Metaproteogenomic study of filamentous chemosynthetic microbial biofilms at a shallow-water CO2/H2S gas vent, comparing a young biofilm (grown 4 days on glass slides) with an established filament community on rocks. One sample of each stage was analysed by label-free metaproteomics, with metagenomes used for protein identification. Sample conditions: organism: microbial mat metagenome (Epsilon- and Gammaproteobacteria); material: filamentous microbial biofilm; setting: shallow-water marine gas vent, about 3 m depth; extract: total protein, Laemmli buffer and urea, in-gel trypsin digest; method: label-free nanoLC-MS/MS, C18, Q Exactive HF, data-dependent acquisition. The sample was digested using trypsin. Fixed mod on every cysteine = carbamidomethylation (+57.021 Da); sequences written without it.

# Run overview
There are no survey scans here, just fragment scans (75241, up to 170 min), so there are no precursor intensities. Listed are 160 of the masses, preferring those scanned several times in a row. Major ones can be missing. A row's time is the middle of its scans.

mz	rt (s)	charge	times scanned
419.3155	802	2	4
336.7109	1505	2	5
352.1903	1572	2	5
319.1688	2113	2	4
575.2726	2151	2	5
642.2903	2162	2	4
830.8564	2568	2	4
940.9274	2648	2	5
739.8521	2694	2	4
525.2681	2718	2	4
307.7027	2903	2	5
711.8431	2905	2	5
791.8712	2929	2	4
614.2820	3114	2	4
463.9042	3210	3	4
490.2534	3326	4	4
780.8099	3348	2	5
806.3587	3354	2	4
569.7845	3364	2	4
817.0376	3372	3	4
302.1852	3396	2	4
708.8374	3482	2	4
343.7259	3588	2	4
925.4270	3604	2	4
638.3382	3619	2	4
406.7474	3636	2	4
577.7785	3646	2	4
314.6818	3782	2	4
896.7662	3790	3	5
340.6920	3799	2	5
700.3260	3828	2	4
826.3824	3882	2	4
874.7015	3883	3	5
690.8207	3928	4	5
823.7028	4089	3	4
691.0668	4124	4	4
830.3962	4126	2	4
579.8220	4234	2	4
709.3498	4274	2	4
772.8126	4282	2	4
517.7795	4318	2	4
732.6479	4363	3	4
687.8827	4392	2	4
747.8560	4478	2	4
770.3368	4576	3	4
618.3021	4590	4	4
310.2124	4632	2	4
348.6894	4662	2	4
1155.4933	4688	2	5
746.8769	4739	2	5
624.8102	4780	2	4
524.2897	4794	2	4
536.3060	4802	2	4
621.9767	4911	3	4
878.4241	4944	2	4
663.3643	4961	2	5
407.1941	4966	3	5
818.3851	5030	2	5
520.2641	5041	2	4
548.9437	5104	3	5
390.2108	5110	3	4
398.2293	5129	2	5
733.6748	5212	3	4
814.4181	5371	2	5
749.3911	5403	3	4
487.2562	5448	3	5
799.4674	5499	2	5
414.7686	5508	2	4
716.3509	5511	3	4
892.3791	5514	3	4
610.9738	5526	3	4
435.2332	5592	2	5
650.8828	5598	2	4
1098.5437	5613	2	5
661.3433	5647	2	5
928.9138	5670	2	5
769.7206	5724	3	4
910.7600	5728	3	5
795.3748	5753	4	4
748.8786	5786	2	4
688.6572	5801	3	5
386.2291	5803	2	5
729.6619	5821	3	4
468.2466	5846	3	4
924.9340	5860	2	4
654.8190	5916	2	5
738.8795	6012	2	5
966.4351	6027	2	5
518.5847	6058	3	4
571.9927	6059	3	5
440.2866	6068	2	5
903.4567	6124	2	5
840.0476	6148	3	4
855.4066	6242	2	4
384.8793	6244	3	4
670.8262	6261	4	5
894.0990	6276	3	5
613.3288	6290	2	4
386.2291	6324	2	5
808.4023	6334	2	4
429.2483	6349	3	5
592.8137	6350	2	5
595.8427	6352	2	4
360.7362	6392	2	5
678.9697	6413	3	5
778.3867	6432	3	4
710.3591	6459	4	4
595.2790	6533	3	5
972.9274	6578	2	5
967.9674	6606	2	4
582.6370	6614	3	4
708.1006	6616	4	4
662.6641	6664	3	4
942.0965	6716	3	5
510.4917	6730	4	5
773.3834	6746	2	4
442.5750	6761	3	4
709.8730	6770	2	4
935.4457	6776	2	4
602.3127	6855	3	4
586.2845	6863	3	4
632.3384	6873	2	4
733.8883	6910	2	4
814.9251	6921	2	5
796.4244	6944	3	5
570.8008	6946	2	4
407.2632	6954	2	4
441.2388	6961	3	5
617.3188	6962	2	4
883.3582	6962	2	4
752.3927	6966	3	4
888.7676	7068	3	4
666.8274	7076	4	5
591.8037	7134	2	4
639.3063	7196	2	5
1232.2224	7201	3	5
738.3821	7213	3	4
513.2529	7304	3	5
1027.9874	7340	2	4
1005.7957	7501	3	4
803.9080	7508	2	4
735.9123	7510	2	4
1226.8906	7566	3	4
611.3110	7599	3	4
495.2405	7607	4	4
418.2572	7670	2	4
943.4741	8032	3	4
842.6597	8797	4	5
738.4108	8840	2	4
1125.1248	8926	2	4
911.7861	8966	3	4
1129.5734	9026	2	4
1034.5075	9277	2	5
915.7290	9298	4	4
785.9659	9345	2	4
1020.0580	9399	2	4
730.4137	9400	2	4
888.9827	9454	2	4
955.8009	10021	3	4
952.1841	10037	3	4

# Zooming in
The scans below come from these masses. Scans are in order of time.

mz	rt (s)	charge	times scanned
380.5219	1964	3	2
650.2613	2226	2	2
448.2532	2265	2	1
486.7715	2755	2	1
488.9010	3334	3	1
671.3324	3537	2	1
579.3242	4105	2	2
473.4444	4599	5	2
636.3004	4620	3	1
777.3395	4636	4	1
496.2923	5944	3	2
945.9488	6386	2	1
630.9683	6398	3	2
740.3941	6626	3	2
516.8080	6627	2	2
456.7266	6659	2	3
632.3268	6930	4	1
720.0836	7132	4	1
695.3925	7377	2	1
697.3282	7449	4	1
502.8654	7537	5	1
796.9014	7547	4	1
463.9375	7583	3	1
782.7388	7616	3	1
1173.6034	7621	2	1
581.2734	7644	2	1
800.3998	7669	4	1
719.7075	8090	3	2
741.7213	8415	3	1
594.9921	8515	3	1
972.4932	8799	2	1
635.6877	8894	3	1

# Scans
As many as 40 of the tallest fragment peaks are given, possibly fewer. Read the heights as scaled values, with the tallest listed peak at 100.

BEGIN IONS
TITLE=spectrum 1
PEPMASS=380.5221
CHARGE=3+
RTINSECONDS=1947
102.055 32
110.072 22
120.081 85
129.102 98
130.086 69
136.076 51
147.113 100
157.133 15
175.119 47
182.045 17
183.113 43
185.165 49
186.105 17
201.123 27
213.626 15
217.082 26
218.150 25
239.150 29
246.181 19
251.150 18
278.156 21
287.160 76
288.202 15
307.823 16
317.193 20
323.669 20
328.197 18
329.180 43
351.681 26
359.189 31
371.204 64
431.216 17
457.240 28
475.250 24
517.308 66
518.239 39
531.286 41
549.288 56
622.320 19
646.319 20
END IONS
What it could be:
1) VRDM(ox)FEQAK: high
Annotated peaks: 102.055: imm. E, 120.081: b2-NH3^2, 129.102: y1-H2O, 130.086: y1-NH3, 147.113: y1, 186.105: b3^2, 201.123: y2-NH3, 218.150: y2, 239.150: b2-NH3, 328.197: y3-H2O, 329.180: y3-NH3, 359.189: prec-CH4SO^3, 371.204: b3, 457.240: y4-H2O, 475.250: y4, 518.239: b4, 622.320: y5

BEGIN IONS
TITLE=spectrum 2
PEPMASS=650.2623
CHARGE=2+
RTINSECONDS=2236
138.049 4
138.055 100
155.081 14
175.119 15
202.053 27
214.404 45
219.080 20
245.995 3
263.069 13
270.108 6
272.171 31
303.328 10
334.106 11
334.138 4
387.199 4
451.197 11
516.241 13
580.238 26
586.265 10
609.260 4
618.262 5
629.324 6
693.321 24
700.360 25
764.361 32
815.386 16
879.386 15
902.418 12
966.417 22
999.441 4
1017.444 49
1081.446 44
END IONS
What it could be:
1) AM(ox)DSDAIEM(ox)ER: high
Annotated peaks: 155.081: b2-CH4SO, 175.119: y1, 219.080: b2, 270.108: b3-CH4SO, 334.106: b3, 387.199: y3-CH4SO, 451.197: y3, 516.241: y4-CH4SO, 580.238: y4, 618.262: prec-CH4SO^2, 629.324: y5-CH4SO, 693.321: y5, 700.360: y6-CH4SO, 764.361: y6, 815.386: y7-CH4SO, 879.386: y7, 902.418: y8-CH4SO, 966.417: y8, 1017.444: y9-CH4SO, 1081.446: y9

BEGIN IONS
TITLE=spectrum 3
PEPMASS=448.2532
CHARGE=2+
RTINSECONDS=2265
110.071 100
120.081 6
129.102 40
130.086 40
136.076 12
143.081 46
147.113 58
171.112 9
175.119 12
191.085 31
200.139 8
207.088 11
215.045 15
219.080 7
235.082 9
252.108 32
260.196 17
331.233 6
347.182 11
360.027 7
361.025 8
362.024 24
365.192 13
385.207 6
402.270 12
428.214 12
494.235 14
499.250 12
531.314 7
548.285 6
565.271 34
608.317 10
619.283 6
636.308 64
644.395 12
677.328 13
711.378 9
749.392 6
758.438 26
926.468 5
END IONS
What it could be:
1) HNIEAAIK: high
Annotated peaks: 110.071: imm. H, 129.102: y1-H2O, 130.086: y1-NH3, 143.081: internal AA, 147.113: y1, 235.082: b2-NH3, 252.108: b2, 260.196: y2, 331.233: y3, 347.182: b3-H2O, 365.192: b3, 385.207: internal IEAA, 402.270: y4, 428.214: internal NIEA, 494.235: b4, 531.314: y5, 565.271: b5, 608.317: a6, 619.283: b6-NH3, 636.308: b6, 644.395: y6, 749.392: b7, 758.438: y7

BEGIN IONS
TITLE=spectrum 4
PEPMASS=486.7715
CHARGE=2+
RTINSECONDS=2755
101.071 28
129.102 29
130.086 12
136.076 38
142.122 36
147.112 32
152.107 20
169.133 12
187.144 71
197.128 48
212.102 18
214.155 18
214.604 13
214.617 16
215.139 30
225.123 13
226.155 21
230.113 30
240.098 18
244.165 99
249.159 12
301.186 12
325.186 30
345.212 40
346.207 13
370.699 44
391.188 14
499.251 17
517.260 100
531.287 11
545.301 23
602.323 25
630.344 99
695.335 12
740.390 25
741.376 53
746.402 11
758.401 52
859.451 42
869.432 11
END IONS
What it could be:
1) LTQLGDTPK: high
Annotated peaks: 101.071: imm. Q, 129.102: y1-H2O, 130.086: y1-NH3, 147.112: y1, 187.144: a2, 197.128: b2-H2O, 212.102: internal TQ-H2O, 215.139: b2, 226.155: y2-H2O, 230.113: internal TQ, 244.165: y2, 325.186: b3-H2O, 345.212: y3, 370.699: y7-H2O^2, 499.251: y5-H2O, 517.260: y5, 630.344: y6, 740.390: y7-H2O, 741.376: y7-NH3, 758.401: y7, 859.451: y8

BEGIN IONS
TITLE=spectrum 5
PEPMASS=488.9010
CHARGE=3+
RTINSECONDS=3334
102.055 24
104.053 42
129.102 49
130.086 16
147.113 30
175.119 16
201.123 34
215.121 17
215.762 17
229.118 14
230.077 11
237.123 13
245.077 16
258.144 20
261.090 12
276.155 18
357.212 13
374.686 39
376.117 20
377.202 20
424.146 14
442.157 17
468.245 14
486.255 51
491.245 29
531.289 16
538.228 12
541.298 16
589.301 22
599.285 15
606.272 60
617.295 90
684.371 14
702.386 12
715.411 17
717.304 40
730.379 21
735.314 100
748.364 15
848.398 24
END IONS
What it could be:
1) KLDEMLEDNTEK: high
Annotated peaks: 102.055: imm. E, 104.053: imm. M, 129.102: y1-H2O, 130.086: y1-NH3, 147.113: y1, 201.123: internal LD-CO, 229.118: internal LD, 230.077: internal DN, 237.123: y4-H2O^2, 245.077: internal DE, 258.144: y2-H2O, 261.090: internal EM, 276.155: y2, 357.212: b3, 376.117: internal DEM, 377.202: y3, 468.245: b4-H2O, 486.255: b4, 491.245: y4, 589.301: a5, 599.285: b5-H2O, 606.272: y5, 617.295: b5, 702.386: a6, 717.304: y6-H2O, 730.379: b6, 735.314: y6, 848.398: y7

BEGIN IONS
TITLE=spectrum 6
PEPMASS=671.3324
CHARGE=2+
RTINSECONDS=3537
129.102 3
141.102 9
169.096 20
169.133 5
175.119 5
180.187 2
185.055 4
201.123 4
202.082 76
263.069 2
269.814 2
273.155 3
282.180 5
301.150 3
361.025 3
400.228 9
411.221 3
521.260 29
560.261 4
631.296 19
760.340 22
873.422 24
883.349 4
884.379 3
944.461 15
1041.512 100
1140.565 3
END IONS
What it could be:
1) SNVPALEACPQR: high
Annotated peaks: 141.102: internal PA-CO, 169.096: internal PA, 175.119: y1, 185.055: b2-NH3, 202.082: b2, 273.155: a3, 282.180: internal PAL, 301.150: b3, 400.228: y3, 411.221: internal PALE, 521.260: y9^2, 560.261: y4, 631.296: y5, 760.340: y6, 873.422: y7, 944.461: y8, 1041.512: y9

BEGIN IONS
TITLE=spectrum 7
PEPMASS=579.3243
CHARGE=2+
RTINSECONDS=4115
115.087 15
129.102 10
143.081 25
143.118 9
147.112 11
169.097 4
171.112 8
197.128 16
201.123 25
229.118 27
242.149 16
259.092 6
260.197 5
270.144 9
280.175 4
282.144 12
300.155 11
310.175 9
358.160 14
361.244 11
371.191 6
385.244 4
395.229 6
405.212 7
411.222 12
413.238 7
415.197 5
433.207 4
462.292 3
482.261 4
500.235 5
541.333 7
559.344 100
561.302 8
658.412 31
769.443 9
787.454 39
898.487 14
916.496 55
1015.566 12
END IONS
What it could be:
1) AAVEEVPTTLK: high
Annotated peaks: 115.087: a2, 129.102: y1-H2O, 143.081: b2, 143.118: internal AV-CO, 147.112: y1, 171.112: internal AV, 197.128: internal VP, 201.123: internal VE-CO, 229.118: internal VE, 242.149: b3, 259.092: internal EE, 260.197: y2, 280.175: y5^2, 282.144: internal AVE-H2O, 300.155: internal AVE, 358.160: internal VEE, 361.244: y3, 371.191: b4, 413.238: internal PTTL, 462.292: y4, 500.235: b5, 541.333: y5-H2O, 559.344: y5, 658.412: y6, 769.443: y7-H2O, 787.454: y7, 898.487: y8-H2O, 916.496: y8, 1015.566: y9

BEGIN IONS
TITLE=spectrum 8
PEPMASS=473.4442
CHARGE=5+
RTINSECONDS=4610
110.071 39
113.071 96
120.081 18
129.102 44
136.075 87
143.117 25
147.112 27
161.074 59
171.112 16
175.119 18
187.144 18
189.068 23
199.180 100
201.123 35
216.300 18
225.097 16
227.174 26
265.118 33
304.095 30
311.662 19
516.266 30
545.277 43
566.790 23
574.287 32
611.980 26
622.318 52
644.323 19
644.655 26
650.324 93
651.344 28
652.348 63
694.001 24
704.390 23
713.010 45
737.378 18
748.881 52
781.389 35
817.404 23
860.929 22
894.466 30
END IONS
What it could be:
1) ILGMDLSHGGHLTHGSKPSFSGK: high
Annotated peaks: 110.071: imm. H, 120.081: imm. F, 129.102: y1-H2O, 143.117: internal LG-CO, 147.112: y1, 161.074: internal GM-CO, 171.112: internal LG, 189.068: internal GM, 199.180: a2, 201.123: internal LS, 225.097: internal SH, 227.174: b2, 304.095: internal GMD, 311.662: y6^2, 516.266: y10^2, 545.277: y16^3, 566.790: y11^2, 574.287: y17^3, 611.980: y18^3, 622.318: y6, 650.324: y19^3, 694.001: y20^3, 713.010: y21^3, 748.881: y15^2, 817.404: y16^2, 860.929: y17^2, 894.466: y9

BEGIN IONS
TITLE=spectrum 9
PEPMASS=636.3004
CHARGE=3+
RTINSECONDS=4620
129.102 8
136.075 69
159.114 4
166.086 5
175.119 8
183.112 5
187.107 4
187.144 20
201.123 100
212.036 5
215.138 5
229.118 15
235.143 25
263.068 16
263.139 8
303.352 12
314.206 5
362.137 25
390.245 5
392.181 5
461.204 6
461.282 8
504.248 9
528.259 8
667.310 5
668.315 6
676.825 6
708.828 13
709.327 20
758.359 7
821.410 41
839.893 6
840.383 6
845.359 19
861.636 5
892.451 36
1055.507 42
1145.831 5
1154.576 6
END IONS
What it could be:
1) DIYVM(ox)DVYAGSSEASKR: high
Annotated peaks: 136.075: imm. Y, 175.119: y1, 201.123: a2, 229.118: b2, 235.143: internal YV-CO, 263.068: internal M(ox)D, 263.139: internal YV, 362.137: internal VM(ox)D, 390.245: y3, 392.181: b3, 461.204: internal VM(ox)DV, 461.282: y4, 528.259: y10^2, 676.825: y13-CH4SO^2, 708.828: y13^2, 709.327: y13^2 isotope, 758.359: y14^2, 821.410: y8, 839.893: y15^2, 892.451: y9, 1055.507: y10, 1154.576: y11

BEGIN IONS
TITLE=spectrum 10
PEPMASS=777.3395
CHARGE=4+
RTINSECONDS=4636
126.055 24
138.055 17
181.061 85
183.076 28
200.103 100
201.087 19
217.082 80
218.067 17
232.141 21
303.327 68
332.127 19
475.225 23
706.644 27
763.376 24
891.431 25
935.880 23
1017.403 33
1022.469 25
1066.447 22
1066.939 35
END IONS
What it could be: unassigned

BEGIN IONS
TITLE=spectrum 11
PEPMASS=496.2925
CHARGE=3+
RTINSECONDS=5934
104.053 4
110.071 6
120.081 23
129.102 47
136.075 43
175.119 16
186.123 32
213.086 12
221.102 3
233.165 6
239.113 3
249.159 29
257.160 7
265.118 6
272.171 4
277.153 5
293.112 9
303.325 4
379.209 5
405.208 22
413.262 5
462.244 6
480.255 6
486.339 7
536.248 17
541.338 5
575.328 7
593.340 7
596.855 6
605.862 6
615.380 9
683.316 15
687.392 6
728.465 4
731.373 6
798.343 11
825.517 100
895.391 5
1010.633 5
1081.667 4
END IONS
What it could be:
1) IYEAGKPIELVVR: high
Annotated peaks: 136.075: imm. Y, 175.119: y1, 186.123: internal GK, 249.159: a2, 257.160: y2-NH3, 265.118: internal YE-CO, 277.153: b2, 293.112: internal YE, 413.262: y7^2, 486.339: y4, 541.338: y10^2, 596.855: y11-H2O^2, 605.862: y11^2, 615.380: y5, 687.392: y12^2, 728.465: y6, 825.517: y7, 1010.633: y9, 1081.667: y10
Probable co-eluting peptide: LQHTLPDFMTER, charge 3, m/z 496.58; its peaks: 379.209: b3, 405.208: y3, 480.255: b4, 536.248: y4, 593.340: b5, 683.316: y5, 798.343: y6, 895.391: y7

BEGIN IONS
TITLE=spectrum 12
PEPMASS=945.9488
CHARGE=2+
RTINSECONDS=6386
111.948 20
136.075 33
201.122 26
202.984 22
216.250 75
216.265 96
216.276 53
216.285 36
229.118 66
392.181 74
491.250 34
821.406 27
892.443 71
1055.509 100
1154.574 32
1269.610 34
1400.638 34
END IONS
Compared with scan 9, the neutral mass is about 16.00 Da lighter. The peaks in common include that scan's b2, b3, y8, y9, y10 and y11.
What it could be:
1) DIYVMDVYAGSSEASKR: high
Annotated peaks: 136.075: imm. Y, 201.122: a2, 229.118: b2, 392.181: b3, 491.250: b4, 821.406: y8, 892.443: y9, 1055.509: y10, 1154.574: y11, 1269.610: y12, 1400.638: y13

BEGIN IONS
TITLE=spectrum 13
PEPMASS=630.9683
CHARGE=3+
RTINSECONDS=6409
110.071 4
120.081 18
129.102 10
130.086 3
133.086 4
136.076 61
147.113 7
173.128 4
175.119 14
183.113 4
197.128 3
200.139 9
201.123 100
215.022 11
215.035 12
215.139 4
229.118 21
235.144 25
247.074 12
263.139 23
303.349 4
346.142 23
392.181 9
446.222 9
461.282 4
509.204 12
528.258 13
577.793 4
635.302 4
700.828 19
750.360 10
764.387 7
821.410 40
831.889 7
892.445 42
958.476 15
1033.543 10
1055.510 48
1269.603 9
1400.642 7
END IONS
Same neutral mass as scan 12, in a different charge state and at about the same time. The peaks in common include that scan's b2, b3, y8, y9, y10, y12 and y13.
What it could be:
1) DIYVMDVYAGSSEASKR: high
Annotated peaks: 136.076: imm. Y, 175.119: y1, 201.123: a2, 229.118: b2, 235.144: internal YV-CO, 247.074: internal MD, 263.139: internal YV, 346.142: internal VMD, 392.181: b3, 461.282: y4, 509.204: internal YVMD, 528.258: y10^2, 577.793: y11^2, 635.302: y12^2, 700.828: y13^2, 750.360: y14^2, 764.387: y7, 821.410: y8, 831.889: y15^2, 892.445: y9, 1055.510: y10, 1269.603: y12, 1400.642: y13

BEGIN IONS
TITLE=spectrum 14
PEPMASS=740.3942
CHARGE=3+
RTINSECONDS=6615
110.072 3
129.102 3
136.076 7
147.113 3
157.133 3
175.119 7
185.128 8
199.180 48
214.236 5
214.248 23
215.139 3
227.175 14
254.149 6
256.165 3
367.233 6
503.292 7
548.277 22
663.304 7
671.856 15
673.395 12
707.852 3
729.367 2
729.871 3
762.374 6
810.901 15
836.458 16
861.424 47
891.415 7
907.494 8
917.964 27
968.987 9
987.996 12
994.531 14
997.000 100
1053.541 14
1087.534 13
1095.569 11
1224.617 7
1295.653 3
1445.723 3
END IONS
What it could be: unassigned

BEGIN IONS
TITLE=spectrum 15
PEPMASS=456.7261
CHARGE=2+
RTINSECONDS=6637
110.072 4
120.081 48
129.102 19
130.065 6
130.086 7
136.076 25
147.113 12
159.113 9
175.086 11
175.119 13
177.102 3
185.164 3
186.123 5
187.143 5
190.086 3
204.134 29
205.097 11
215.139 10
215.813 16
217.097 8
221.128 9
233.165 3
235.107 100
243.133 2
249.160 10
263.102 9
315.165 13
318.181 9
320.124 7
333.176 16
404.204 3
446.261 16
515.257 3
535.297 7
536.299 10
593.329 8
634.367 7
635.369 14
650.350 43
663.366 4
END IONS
What it could be:
1) DFGFLEGK: high
Annotated peaks: 120.081: imm. F, 129.102: y1-H2O, 130.086: y1-NH3, 147.113: y1, 177.102: internal FG-CO, 186.123: y2-H2O, 204.134: y2, 205.097: internal FG, 215.139: internal LE-CO, 235.107: a2, 243.133: internal LE, 263.102: b2, 315.165: y3-H2O, 318.181: internal GFL, 320.124: b3, 333.176: y3, 446.261: y4, 593.329: y5, 650.350: y6

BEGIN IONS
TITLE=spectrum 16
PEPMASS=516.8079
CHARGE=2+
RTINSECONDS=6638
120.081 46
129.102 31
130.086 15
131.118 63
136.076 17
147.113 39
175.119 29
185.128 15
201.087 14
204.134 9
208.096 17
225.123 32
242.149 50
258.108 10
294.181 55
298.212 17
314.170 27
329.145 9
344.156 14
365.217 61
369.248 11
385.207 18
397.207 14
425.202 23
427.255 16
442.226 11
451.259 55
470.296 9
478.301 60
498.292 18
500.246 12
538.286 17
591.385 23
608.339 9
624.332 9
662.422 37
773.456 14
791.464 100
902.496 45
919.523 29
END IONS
What it could be:
1) IQEAILAFK: high
Annotated peaks: 120.081: imm. F, 129.102: y1-H2O, 130.086: y1-NH3, 147.113: y1, 185.128: internal AI, 201.087: internal EA, 225.123: b2-NH3, 242.149: b2, 258.108: internal QE, 294.181: y2, 298.212: internal AIL, 314.170: internal EAI, 329.145: internal QEA, 365.217: y3, 369.248: internal AILA, 425.202: b4-NH3, 427.255: internal EAIL, 442.226: b4, 451.259: y8-H2O^2, 478.301: y4, 538.286: b5-NH3, 591.385: y5, 662.422: y6, 773.456: y7-H2O, 791.464: y7, 902.496: y8-NH3, 919.523: y8

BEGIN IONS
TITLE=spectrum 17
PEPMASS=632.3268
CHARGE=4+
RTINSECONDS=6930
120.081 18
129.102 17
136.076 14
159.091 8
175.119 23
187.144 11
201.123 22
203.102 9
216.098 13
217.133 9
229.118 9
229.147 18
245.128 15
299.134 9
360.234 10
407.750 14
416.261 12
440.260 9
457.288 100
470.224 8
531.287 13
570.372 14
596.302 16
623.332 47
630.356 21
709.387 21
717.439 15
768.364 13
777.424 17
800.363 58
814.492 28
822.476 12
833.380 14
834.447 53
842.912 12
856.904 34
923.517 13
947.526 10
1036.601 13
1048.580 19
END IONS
What it could be:
1) KSGINSLQWHM(ox)GEDIPFIPGKR: fairly high
Annotated peaks: 120.081: imm. F, 159.091: imm. W, 175.119: y1, 201.123: internal SL, 217.133: internal PF-CO, 229.118: internal DI, 229.147: y4^2, 245.128: internal PF, 360.234: y3, 407.750: y7^2, 440.260: y4-NH3, 457.288: y4, 570.372: y5, 717.439: y6, 800.363: b14^2, 814.492: y7, 856.904: b15^2
Probable co-eluting peptide: QSTLGFVDQLR, charge 2, m/z 632.34; its peaks: 216.098: b2, 416.261: y3, 531.287: y4, 630.356: y5, 777.424: y6, 834.447: y7, 947.526: y8, 1048.580: y9

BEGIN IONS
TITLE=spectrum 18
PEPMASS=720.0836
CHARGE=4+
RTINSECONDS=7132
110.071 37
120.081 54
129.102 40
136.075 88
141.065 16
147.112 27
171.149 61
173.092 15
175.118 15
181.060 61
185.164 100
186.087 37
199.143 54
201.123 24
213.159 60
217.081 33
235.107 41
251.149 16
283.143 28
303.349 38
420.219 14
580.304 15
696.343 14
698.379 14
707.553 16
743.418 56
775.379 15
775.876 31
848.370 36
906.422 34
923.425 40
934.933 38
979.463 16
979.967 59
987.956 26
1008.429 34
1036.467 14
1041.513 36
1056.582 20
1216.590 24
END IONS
What it could be: no peptide assigned

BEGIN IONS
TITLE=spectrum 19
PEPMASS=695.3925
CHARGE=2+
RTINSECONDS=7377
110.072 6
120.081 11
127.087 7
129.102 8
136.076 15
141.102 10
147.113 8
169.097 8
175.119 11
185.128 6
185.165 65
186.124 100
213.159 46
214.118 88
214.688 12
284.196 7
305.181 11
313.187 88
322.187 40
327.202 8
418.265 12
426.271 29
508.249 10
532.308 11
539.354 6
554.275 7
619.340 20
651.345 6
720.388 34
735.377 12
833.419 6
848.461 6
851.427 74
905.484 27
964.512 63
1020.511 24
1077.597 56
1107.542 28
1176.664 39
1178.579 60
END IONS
What it could be:
1) NVVLIMTSNLGTK: high
Annotated peaks: 129.102: y1-H2O, 147.113: y1, 185.165: internal VL-CO, 186.124: a2, 213.159: internal VL, 214.118: b2, 305.181: y3, 313.187: b3, 418.265: y4, 426.271: b4, 532.308: y5, 539.354: b5, 619.340: y6, 720.388: y7, 833.419: y8-H2O, 851.427: y8, 964.512: y9, 1077.597: y10, 1176.664: y11

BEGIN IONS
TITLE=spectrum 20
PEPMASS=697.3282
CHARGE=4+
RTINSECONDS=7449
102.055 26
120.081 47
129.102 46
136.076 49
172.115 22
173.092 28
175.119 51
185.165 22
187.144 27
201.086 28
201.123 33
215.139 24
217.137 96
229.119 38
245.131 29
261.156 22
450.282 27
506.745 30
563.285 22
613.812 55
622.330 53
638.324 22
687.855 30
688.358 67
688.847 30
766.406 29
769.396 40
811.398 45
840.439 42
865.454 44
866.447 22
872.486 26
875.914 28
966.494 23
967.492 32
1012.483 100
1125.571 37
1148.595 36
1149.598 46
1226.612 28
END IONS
What it could be:
1) EALDKLNAEQDDSMTLGDAFGDFKR: fairly high
Annotated peaks: 102.055: a1, 120.081: imm. F, 173.092: a2, 175.119: y1, 187.144: internal TL-CO, 201.086: b2, 201.123: internal LD-CO, 215.139: internal TL, 229.119: internal LD, 450.282: y3, 506.745: y9^2, 563.285: y10^2, 613.812: y11^2, 622.330: y5, 766.406: b7-H2O, 769.396: y6, 840.439: y7, 966.494: b9-H2O, 1012.483: y9, 1125.571: y10, 1226.612: y11

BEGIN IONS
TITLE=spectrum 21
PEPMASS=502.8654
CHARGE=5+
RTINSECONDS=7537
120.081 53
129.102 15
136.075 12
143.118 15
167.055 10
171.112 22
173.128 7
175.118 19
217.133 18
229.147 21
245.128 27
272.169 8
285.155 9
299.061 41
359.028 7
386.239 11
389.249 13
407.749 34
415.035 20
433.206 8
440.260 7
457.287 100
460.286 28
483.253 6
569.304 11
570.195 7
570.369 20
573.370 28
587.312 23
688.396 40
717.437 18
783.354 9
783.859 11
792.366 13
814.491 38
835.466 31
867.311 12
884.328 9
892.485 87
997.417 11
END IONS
Compared with scan 17, the neutral mass is about 15.99 Da lighter. Recurring here: that scan's y1, y4, y4^2, y5, y6, y7 and y7^2. Shifted by that mass, divided by the ion's charge: that scan's b14^2 to 792.366.
What it could be:
1) KSGINSLQWHMGEDIPFIPGKR: fairly high
Annotated peaks: 120.081: imm. F, 143.118: internal GI-CO, 171.112: internal GI, 175.118: y1, 217.133: internal PF-CO, 229.147: y4^2, 245.128: internal PF, 272.169: y7^3, 285.155: b6-H2O^2, 386.239: b4, 407.749: y7^2, 440.260: y4-NH3, 457.287: y4, 483.253: b5-NH3, 569.304: b6-H2O, 570.369: y5, 587.312: b6, 717.437: y6, 783.354: b14-H2O^2, 783.859: b14-NH3^2, 792.366: b14^2, 814.491: y7

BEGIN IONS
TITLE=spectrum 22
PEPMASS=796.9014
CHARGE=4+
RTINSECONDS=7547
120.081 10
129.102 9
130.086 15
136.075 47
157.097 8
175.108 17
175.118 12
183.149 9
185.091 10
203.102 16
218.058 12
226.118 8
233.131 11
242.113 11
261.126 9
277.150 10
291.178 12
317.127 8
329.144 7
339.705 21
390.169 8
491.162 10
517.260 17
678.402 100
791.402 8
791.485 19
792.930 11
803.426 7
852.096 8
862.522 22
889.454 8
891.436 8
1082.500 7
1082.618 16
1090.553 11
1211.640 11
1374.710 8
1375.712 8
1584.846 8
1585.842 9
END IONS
What it could be: not identified

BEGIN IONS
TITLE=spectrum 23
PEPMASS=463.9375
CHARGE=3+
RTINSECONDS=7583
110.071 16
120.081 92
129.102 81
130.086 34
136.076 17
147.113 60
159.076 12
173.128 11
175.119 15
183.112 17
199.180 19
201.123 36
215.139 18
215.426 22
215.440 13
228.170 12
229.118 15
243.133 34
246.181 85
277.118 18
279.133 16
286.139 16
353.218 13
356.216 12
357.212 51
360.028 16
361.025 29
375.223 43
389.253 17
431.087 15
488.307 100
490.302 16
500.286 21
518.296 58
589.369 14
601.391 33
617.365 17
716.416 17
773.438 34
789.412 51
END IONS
What it could be:
1) KLFEVGDIIEVK: high
Annotated peaks: 120.081: imm. F, 129.102: y1-H2O, 130.086: y1-NH3, 147.113: y1, 201.123: internal EV-CO, 215.139: internal IE-CO, 228.170: y2-H2O, 229.118: internal EV, 243.133: internal IE, 246.181: y2, 277.118: internal FE, 286.139: internal EVG, 356.216: internal IIE, 357.212: y3-H2O, 375.223: y3, 389.253: b3, 488.307: y4, 490.302: a4, 500.286: b4-H2O, 518.296: b4, 589.369: a5, 601.391: y5, 617.365: b5, 716.416: y6, 773.438: y7, 789.412: b7

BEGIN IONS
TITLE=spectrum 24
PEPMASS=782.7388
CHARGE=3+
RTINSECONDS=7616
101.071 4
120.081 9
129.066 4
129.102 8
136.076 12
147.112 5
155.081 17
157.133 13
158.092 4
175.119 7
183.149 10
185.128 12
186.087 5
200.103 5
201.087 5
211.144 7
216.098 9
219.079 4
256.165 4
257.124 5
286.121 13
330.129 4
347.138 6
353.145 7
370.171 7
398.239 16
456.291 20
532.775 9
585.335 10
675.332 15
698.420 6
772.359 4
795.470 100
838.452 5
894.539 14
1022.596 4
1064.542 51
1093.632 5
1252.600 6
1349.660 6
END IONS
What it could be:
1) AIAEEYNTTLM(ox)AQVPIEPAIR: high
Annotated peaks: 101.071: imm. Q, 136.076: imm. Y, 157.133: a2, 158.092: y1-NH3, 175.119: y1, 183.149: internal PI-CO, 185.128: b2, 200.103: internal AQ, 201.087: internal AE, 211.144: internal PI, 216.098: internal NT, 219.079: internal M(ox)A, 256.165: b3, 330.129: internal AEE, 347.138: internal M(ox)AQ, 398.239: y7^2, 456.291: y4, 585.335: y5, 698.420: y6, 795.470: y7, 894.539: y8, 1022.596: y9, 1093.632: y10

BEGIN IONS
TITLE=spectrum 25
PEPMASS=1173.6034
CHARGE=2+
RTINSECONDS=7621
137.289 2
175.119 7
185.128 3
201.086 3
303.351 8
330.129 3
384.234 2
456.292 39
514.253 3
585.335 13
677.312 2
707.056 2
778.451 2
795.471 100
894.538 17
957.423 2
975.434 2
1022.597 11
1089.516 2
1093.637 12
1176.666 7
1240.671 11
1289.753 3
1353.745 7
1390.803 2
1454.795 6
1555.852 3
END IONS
The same neutral mass as scan 24, at another charge and at about the same time. Recurring here: that scan's b2, y1, y4, y5, y7, y8, y9 and y10.
What it could be:
1) AIAEEYNTTLM(ox)AQVPIEPAIR: high
Annotated peaks: 175.119: y1, 185.128: b2, 201.086: internal AE, 330.129: internal AEE, 456.292: y4, 514.253: b5, 585.335: y5, 677.312: b6, 778.451: y7-NH3, 795.471: y7, 894.538: y8, 975.434: b9-H2O, 1022.597: y9, 1089.516: b10-NH3, 1093.637: y10, 1176.666: y11-CH4SO, 1240.671: y11, 1289.753: y12-CH4SO, 1353.745: y12, 1390.803: y13-CH4SO, 1454.795: y13, 1555.852: y14

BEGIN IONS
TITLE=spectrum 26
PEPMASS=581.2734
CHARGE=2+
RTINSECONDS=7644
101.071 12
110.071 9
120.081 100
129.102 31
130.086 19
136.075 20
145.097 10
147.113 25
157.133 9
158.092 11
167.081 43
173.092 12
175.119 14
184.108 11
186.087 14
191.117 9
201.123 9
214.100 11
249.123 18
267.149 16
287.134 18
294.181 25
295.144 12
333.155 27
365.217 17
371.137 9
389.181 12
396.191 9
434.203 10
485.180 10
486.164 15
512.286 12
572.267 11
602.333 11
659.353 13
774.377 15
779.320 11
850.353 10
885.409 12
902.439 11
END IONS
What it could be:
1) QMQDFFAFK: high
Annotated peaks: 101.071: a1, 120.081: imm. F, 129.102: y1-H2O, 130.086: y1-NH3, 147.113: y1, 267.149: internal FF-CO, 294.181: y2, 295.144: internal FF, 365.217: y3, 371.137: b3-NH3, 485.180: b4-H2O, 486.164: b4-NH3, 512.286: y4, 572.267: prec-H2O^2, 659.353: y5, 774.377: y6, 779.320: b6-H2O, 850.353: b7-H2O, 885.409: y7-NH3, 902.439: y7

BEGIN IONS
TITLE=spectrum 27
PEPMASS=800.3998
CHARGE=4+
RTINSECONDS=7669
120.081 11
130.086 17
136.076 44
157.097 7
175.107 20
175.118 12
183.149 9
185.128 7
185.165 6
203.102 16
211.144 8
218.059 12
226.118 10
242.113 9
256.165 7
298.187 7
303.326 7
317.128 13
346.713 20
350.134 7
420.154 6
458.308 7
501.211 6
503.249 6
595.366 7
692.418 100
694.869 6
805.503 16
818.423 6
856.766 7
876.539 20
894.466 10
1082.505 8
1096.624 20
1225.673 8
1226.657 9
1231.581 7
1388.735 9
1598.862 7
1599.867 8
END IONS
What it could be: not identified

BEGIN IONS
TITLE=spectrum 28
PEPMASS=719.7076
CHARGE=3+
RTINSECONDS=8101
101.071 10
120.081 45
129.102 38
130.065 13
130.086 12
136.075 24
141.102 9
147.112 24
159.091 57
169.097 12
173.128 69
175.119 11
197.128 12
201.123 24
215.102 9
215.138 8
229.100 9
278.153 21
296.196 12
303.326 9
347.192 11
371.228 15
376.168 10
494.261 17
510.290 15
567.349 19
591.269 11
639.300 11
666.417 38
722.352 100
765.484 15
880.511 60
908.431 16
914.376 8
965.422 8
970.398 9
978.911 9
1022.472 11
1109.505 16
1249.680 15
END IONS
What it could be: no reliable match

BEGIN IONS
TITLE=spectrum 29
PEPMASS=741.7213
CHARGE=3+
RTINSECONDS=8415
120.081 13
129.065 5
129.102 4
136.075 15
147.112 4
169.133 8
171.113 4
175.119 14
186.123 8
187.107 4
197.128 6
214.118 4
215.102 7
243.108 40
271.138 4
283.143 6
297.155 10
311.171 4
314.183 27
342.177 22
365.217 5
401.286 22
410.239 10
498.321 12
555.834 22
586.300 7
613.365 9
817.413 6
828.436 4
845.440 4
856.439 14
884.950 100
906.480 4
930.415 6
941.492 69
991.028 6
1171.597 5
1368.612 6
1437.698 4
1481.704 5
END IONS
What it could be:
1) AGNVIGGGDWADDRLIPDILR: high
Annotated peaks: 129.065: b2, 171.113: internal IG, 175.119: y1, 186.123: internal NV-CO, 214.118: internal NV, 243.108: b3, 271.138: internal GNV, 314.183: a4, 342.177: b4, 401.286: y3, 498.321: y8^2, 555.834: y9^2, 613.365: y5, 856.439: y15^2, 884.950: y16^2, 941.492: y17^2, 991.028: y18^2

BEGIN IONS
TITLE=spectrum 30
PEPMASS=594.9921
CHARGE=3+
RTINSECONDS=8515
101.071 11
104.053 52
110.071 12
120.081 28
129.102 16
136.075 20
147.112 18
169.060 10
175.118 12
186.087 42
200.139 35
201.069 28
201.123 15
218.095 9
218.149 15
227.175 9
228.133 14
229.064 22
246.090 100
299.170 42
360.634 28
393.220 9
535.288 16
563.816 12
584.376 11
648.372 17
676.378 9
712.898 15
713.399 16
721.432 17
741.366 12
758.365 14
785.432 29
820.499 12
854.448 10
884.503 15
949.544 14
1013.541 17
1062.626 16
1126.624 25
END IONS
What it could be:
1) MNIGQILEVHLGM(ox)IAK: high
Annotated peaks: 101.071: imm. Q, 104.053: imm. M, 110.071: imm. H, 129.102: y1-H2O, 147.112: y1, 186.087: internal GQ, 200.139: y2-H2O, 201.123: y2-NH3, 218.095: a2, 218.149: y2, 227.175: internal IL, 228.133: internal NI, 229.064: b2-NH3, 246.090: b2, 299.170: internal IGQ, 393.220: y7^2, 535.288: y5, 563.816: y10^2, 584.376: y6-CH4SO, 648.372: y6, 712.898: y13^2, 713.399: y13^2 isotope, 721.432: y7-CH4SO, 785.432: y7, 820.499: y8-CH4SO, 884.503: y8, 949.544: y9-CH4SO, 1013.541: y9, 1062.626: y10-CH4SO, 1126.624: y10

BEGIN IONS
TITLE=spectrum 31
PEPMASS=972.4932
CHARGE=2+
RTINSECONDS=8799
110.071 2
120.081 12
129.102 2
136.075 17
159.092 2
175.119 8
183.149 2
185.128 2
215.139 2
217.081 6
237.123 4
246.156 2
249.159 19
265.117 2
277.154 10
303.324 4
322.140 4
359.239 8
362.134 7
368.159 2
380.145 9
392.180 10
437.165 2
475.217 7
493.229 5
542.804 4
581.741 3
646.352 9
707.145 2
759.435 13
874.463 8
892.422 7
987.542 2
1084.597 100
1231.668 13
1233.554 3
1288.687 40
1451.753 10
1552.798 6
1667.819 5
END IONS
What it could be:
1) LYDTYGFPLDLTADIAR: high
Annotated peaks: 120.081: imm. F, 136.075: imm. Y, 175.119: y1, 185.128: internal IA, 215.139: internal LT, 217.081: internal DT, 237.123: internal TY-CO, 246.156: y2, 249.159: a2, 265.117: internal TY, 277.154: b2, 322.140: internal TYG, 359.239: y3, 362.134: internal YDT-H2O, 368.159: internal YGF, 380.145: internal YDT, 392.180: b3, 437.165: internal DTYG, 475.217: b4-H2O, 493.229: b4, 542.804: y10^2, 646.352: y6, 759.435: y7, 874.463: y8, 987.542: y9, 1084.597: y10, 1231.668: y11, 1288.687: y12, 1451.753: y13, 1552.798: y14, 1667.819: y15

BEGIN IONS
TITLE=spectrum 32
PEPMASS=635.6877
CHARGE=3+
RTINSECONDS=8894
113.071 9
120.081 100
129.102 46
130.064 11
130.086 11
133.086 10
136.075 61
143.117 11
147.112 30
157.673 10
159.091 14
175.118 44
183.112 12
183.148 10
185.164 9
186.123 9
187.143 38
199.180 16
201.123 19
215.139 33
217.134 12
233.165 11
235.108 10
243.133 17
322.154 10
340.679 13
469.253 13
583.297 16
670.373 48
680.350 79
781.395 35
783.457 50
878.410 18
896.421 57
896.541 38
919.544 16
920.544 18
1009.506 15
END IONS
What it could be:
1) KIGELEILLDTPNFFR: high
Annotated peaks: 120.081: imm. F, 175.118: y1, 215.139: internal EL-CO, 243.133: internal EL, 340.679: y5^2, 469.253: y3, 583.297: y4, 670.373: b6, 680.350: y5, 781.395: y6, 783.457: b7, 878.410: y7-H2O, 896.421: y7, 896.541: b8, 1009.506: y8

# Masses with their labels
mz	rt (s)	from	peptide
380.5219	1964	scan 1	VRDM(ox)FEQAK
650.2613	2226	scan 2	AM(ox)DSDAIEM(ox)ER
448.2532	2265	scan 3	HNIEAAIK
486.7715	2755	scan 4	LTQLGDTPK
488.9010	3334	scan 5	KLDEMLEDNTEK
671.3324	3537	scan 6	SNVPALEACPQR
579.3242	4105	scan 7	AAVEEVPTTLK
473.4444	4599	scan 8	ILGMDLSHGGHLTHGSKPSFSGK
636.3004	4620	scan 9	DIYVM(ox)DVYAGSSEASKR
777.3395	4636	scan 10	unknown
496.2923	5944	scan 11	IYEAGKPIELVVR
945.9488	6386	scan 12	DIYVMDVYAGSSEASKR
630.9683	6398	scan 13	DIYVMDVYAGSSEASKR
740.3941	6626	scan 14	unknown
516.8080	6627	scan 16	IQEAILAFK
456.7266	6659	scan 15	DFGFLEGK
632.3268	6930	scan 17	KSGINSLQWHM(ox)GEDIPFIPGKR
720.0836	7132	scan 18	unknown
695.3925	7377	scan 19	NVVLIMTSNLGTK
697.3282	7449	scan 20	EALDKLNAEQDDSMTLGDAFGDFKR
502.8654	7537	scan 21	KSGINSLQWHMGEDIPFIPGKR
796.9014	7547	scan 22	unknown
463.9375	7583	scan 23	KLFEVGDIIEVK
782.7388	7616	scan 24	AIAEEYNTTLM(ox)AQVPIEPAIR
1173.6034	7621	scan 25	AIAEEYNTTLM(ox)AQVPIEPAIR
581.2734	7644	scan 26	QMQDFFAFK
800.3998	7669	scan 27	unknown
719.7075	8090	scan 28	unknown
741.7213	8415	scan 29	AGNVIGGGDWADDRLIPDILR
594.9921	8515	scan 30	MNIGQILEVHLGM(ox)IAK
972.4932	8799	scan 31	LYDTYGFPLDLTADIAR
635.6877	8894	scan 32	KIGELEILLDTPNFFR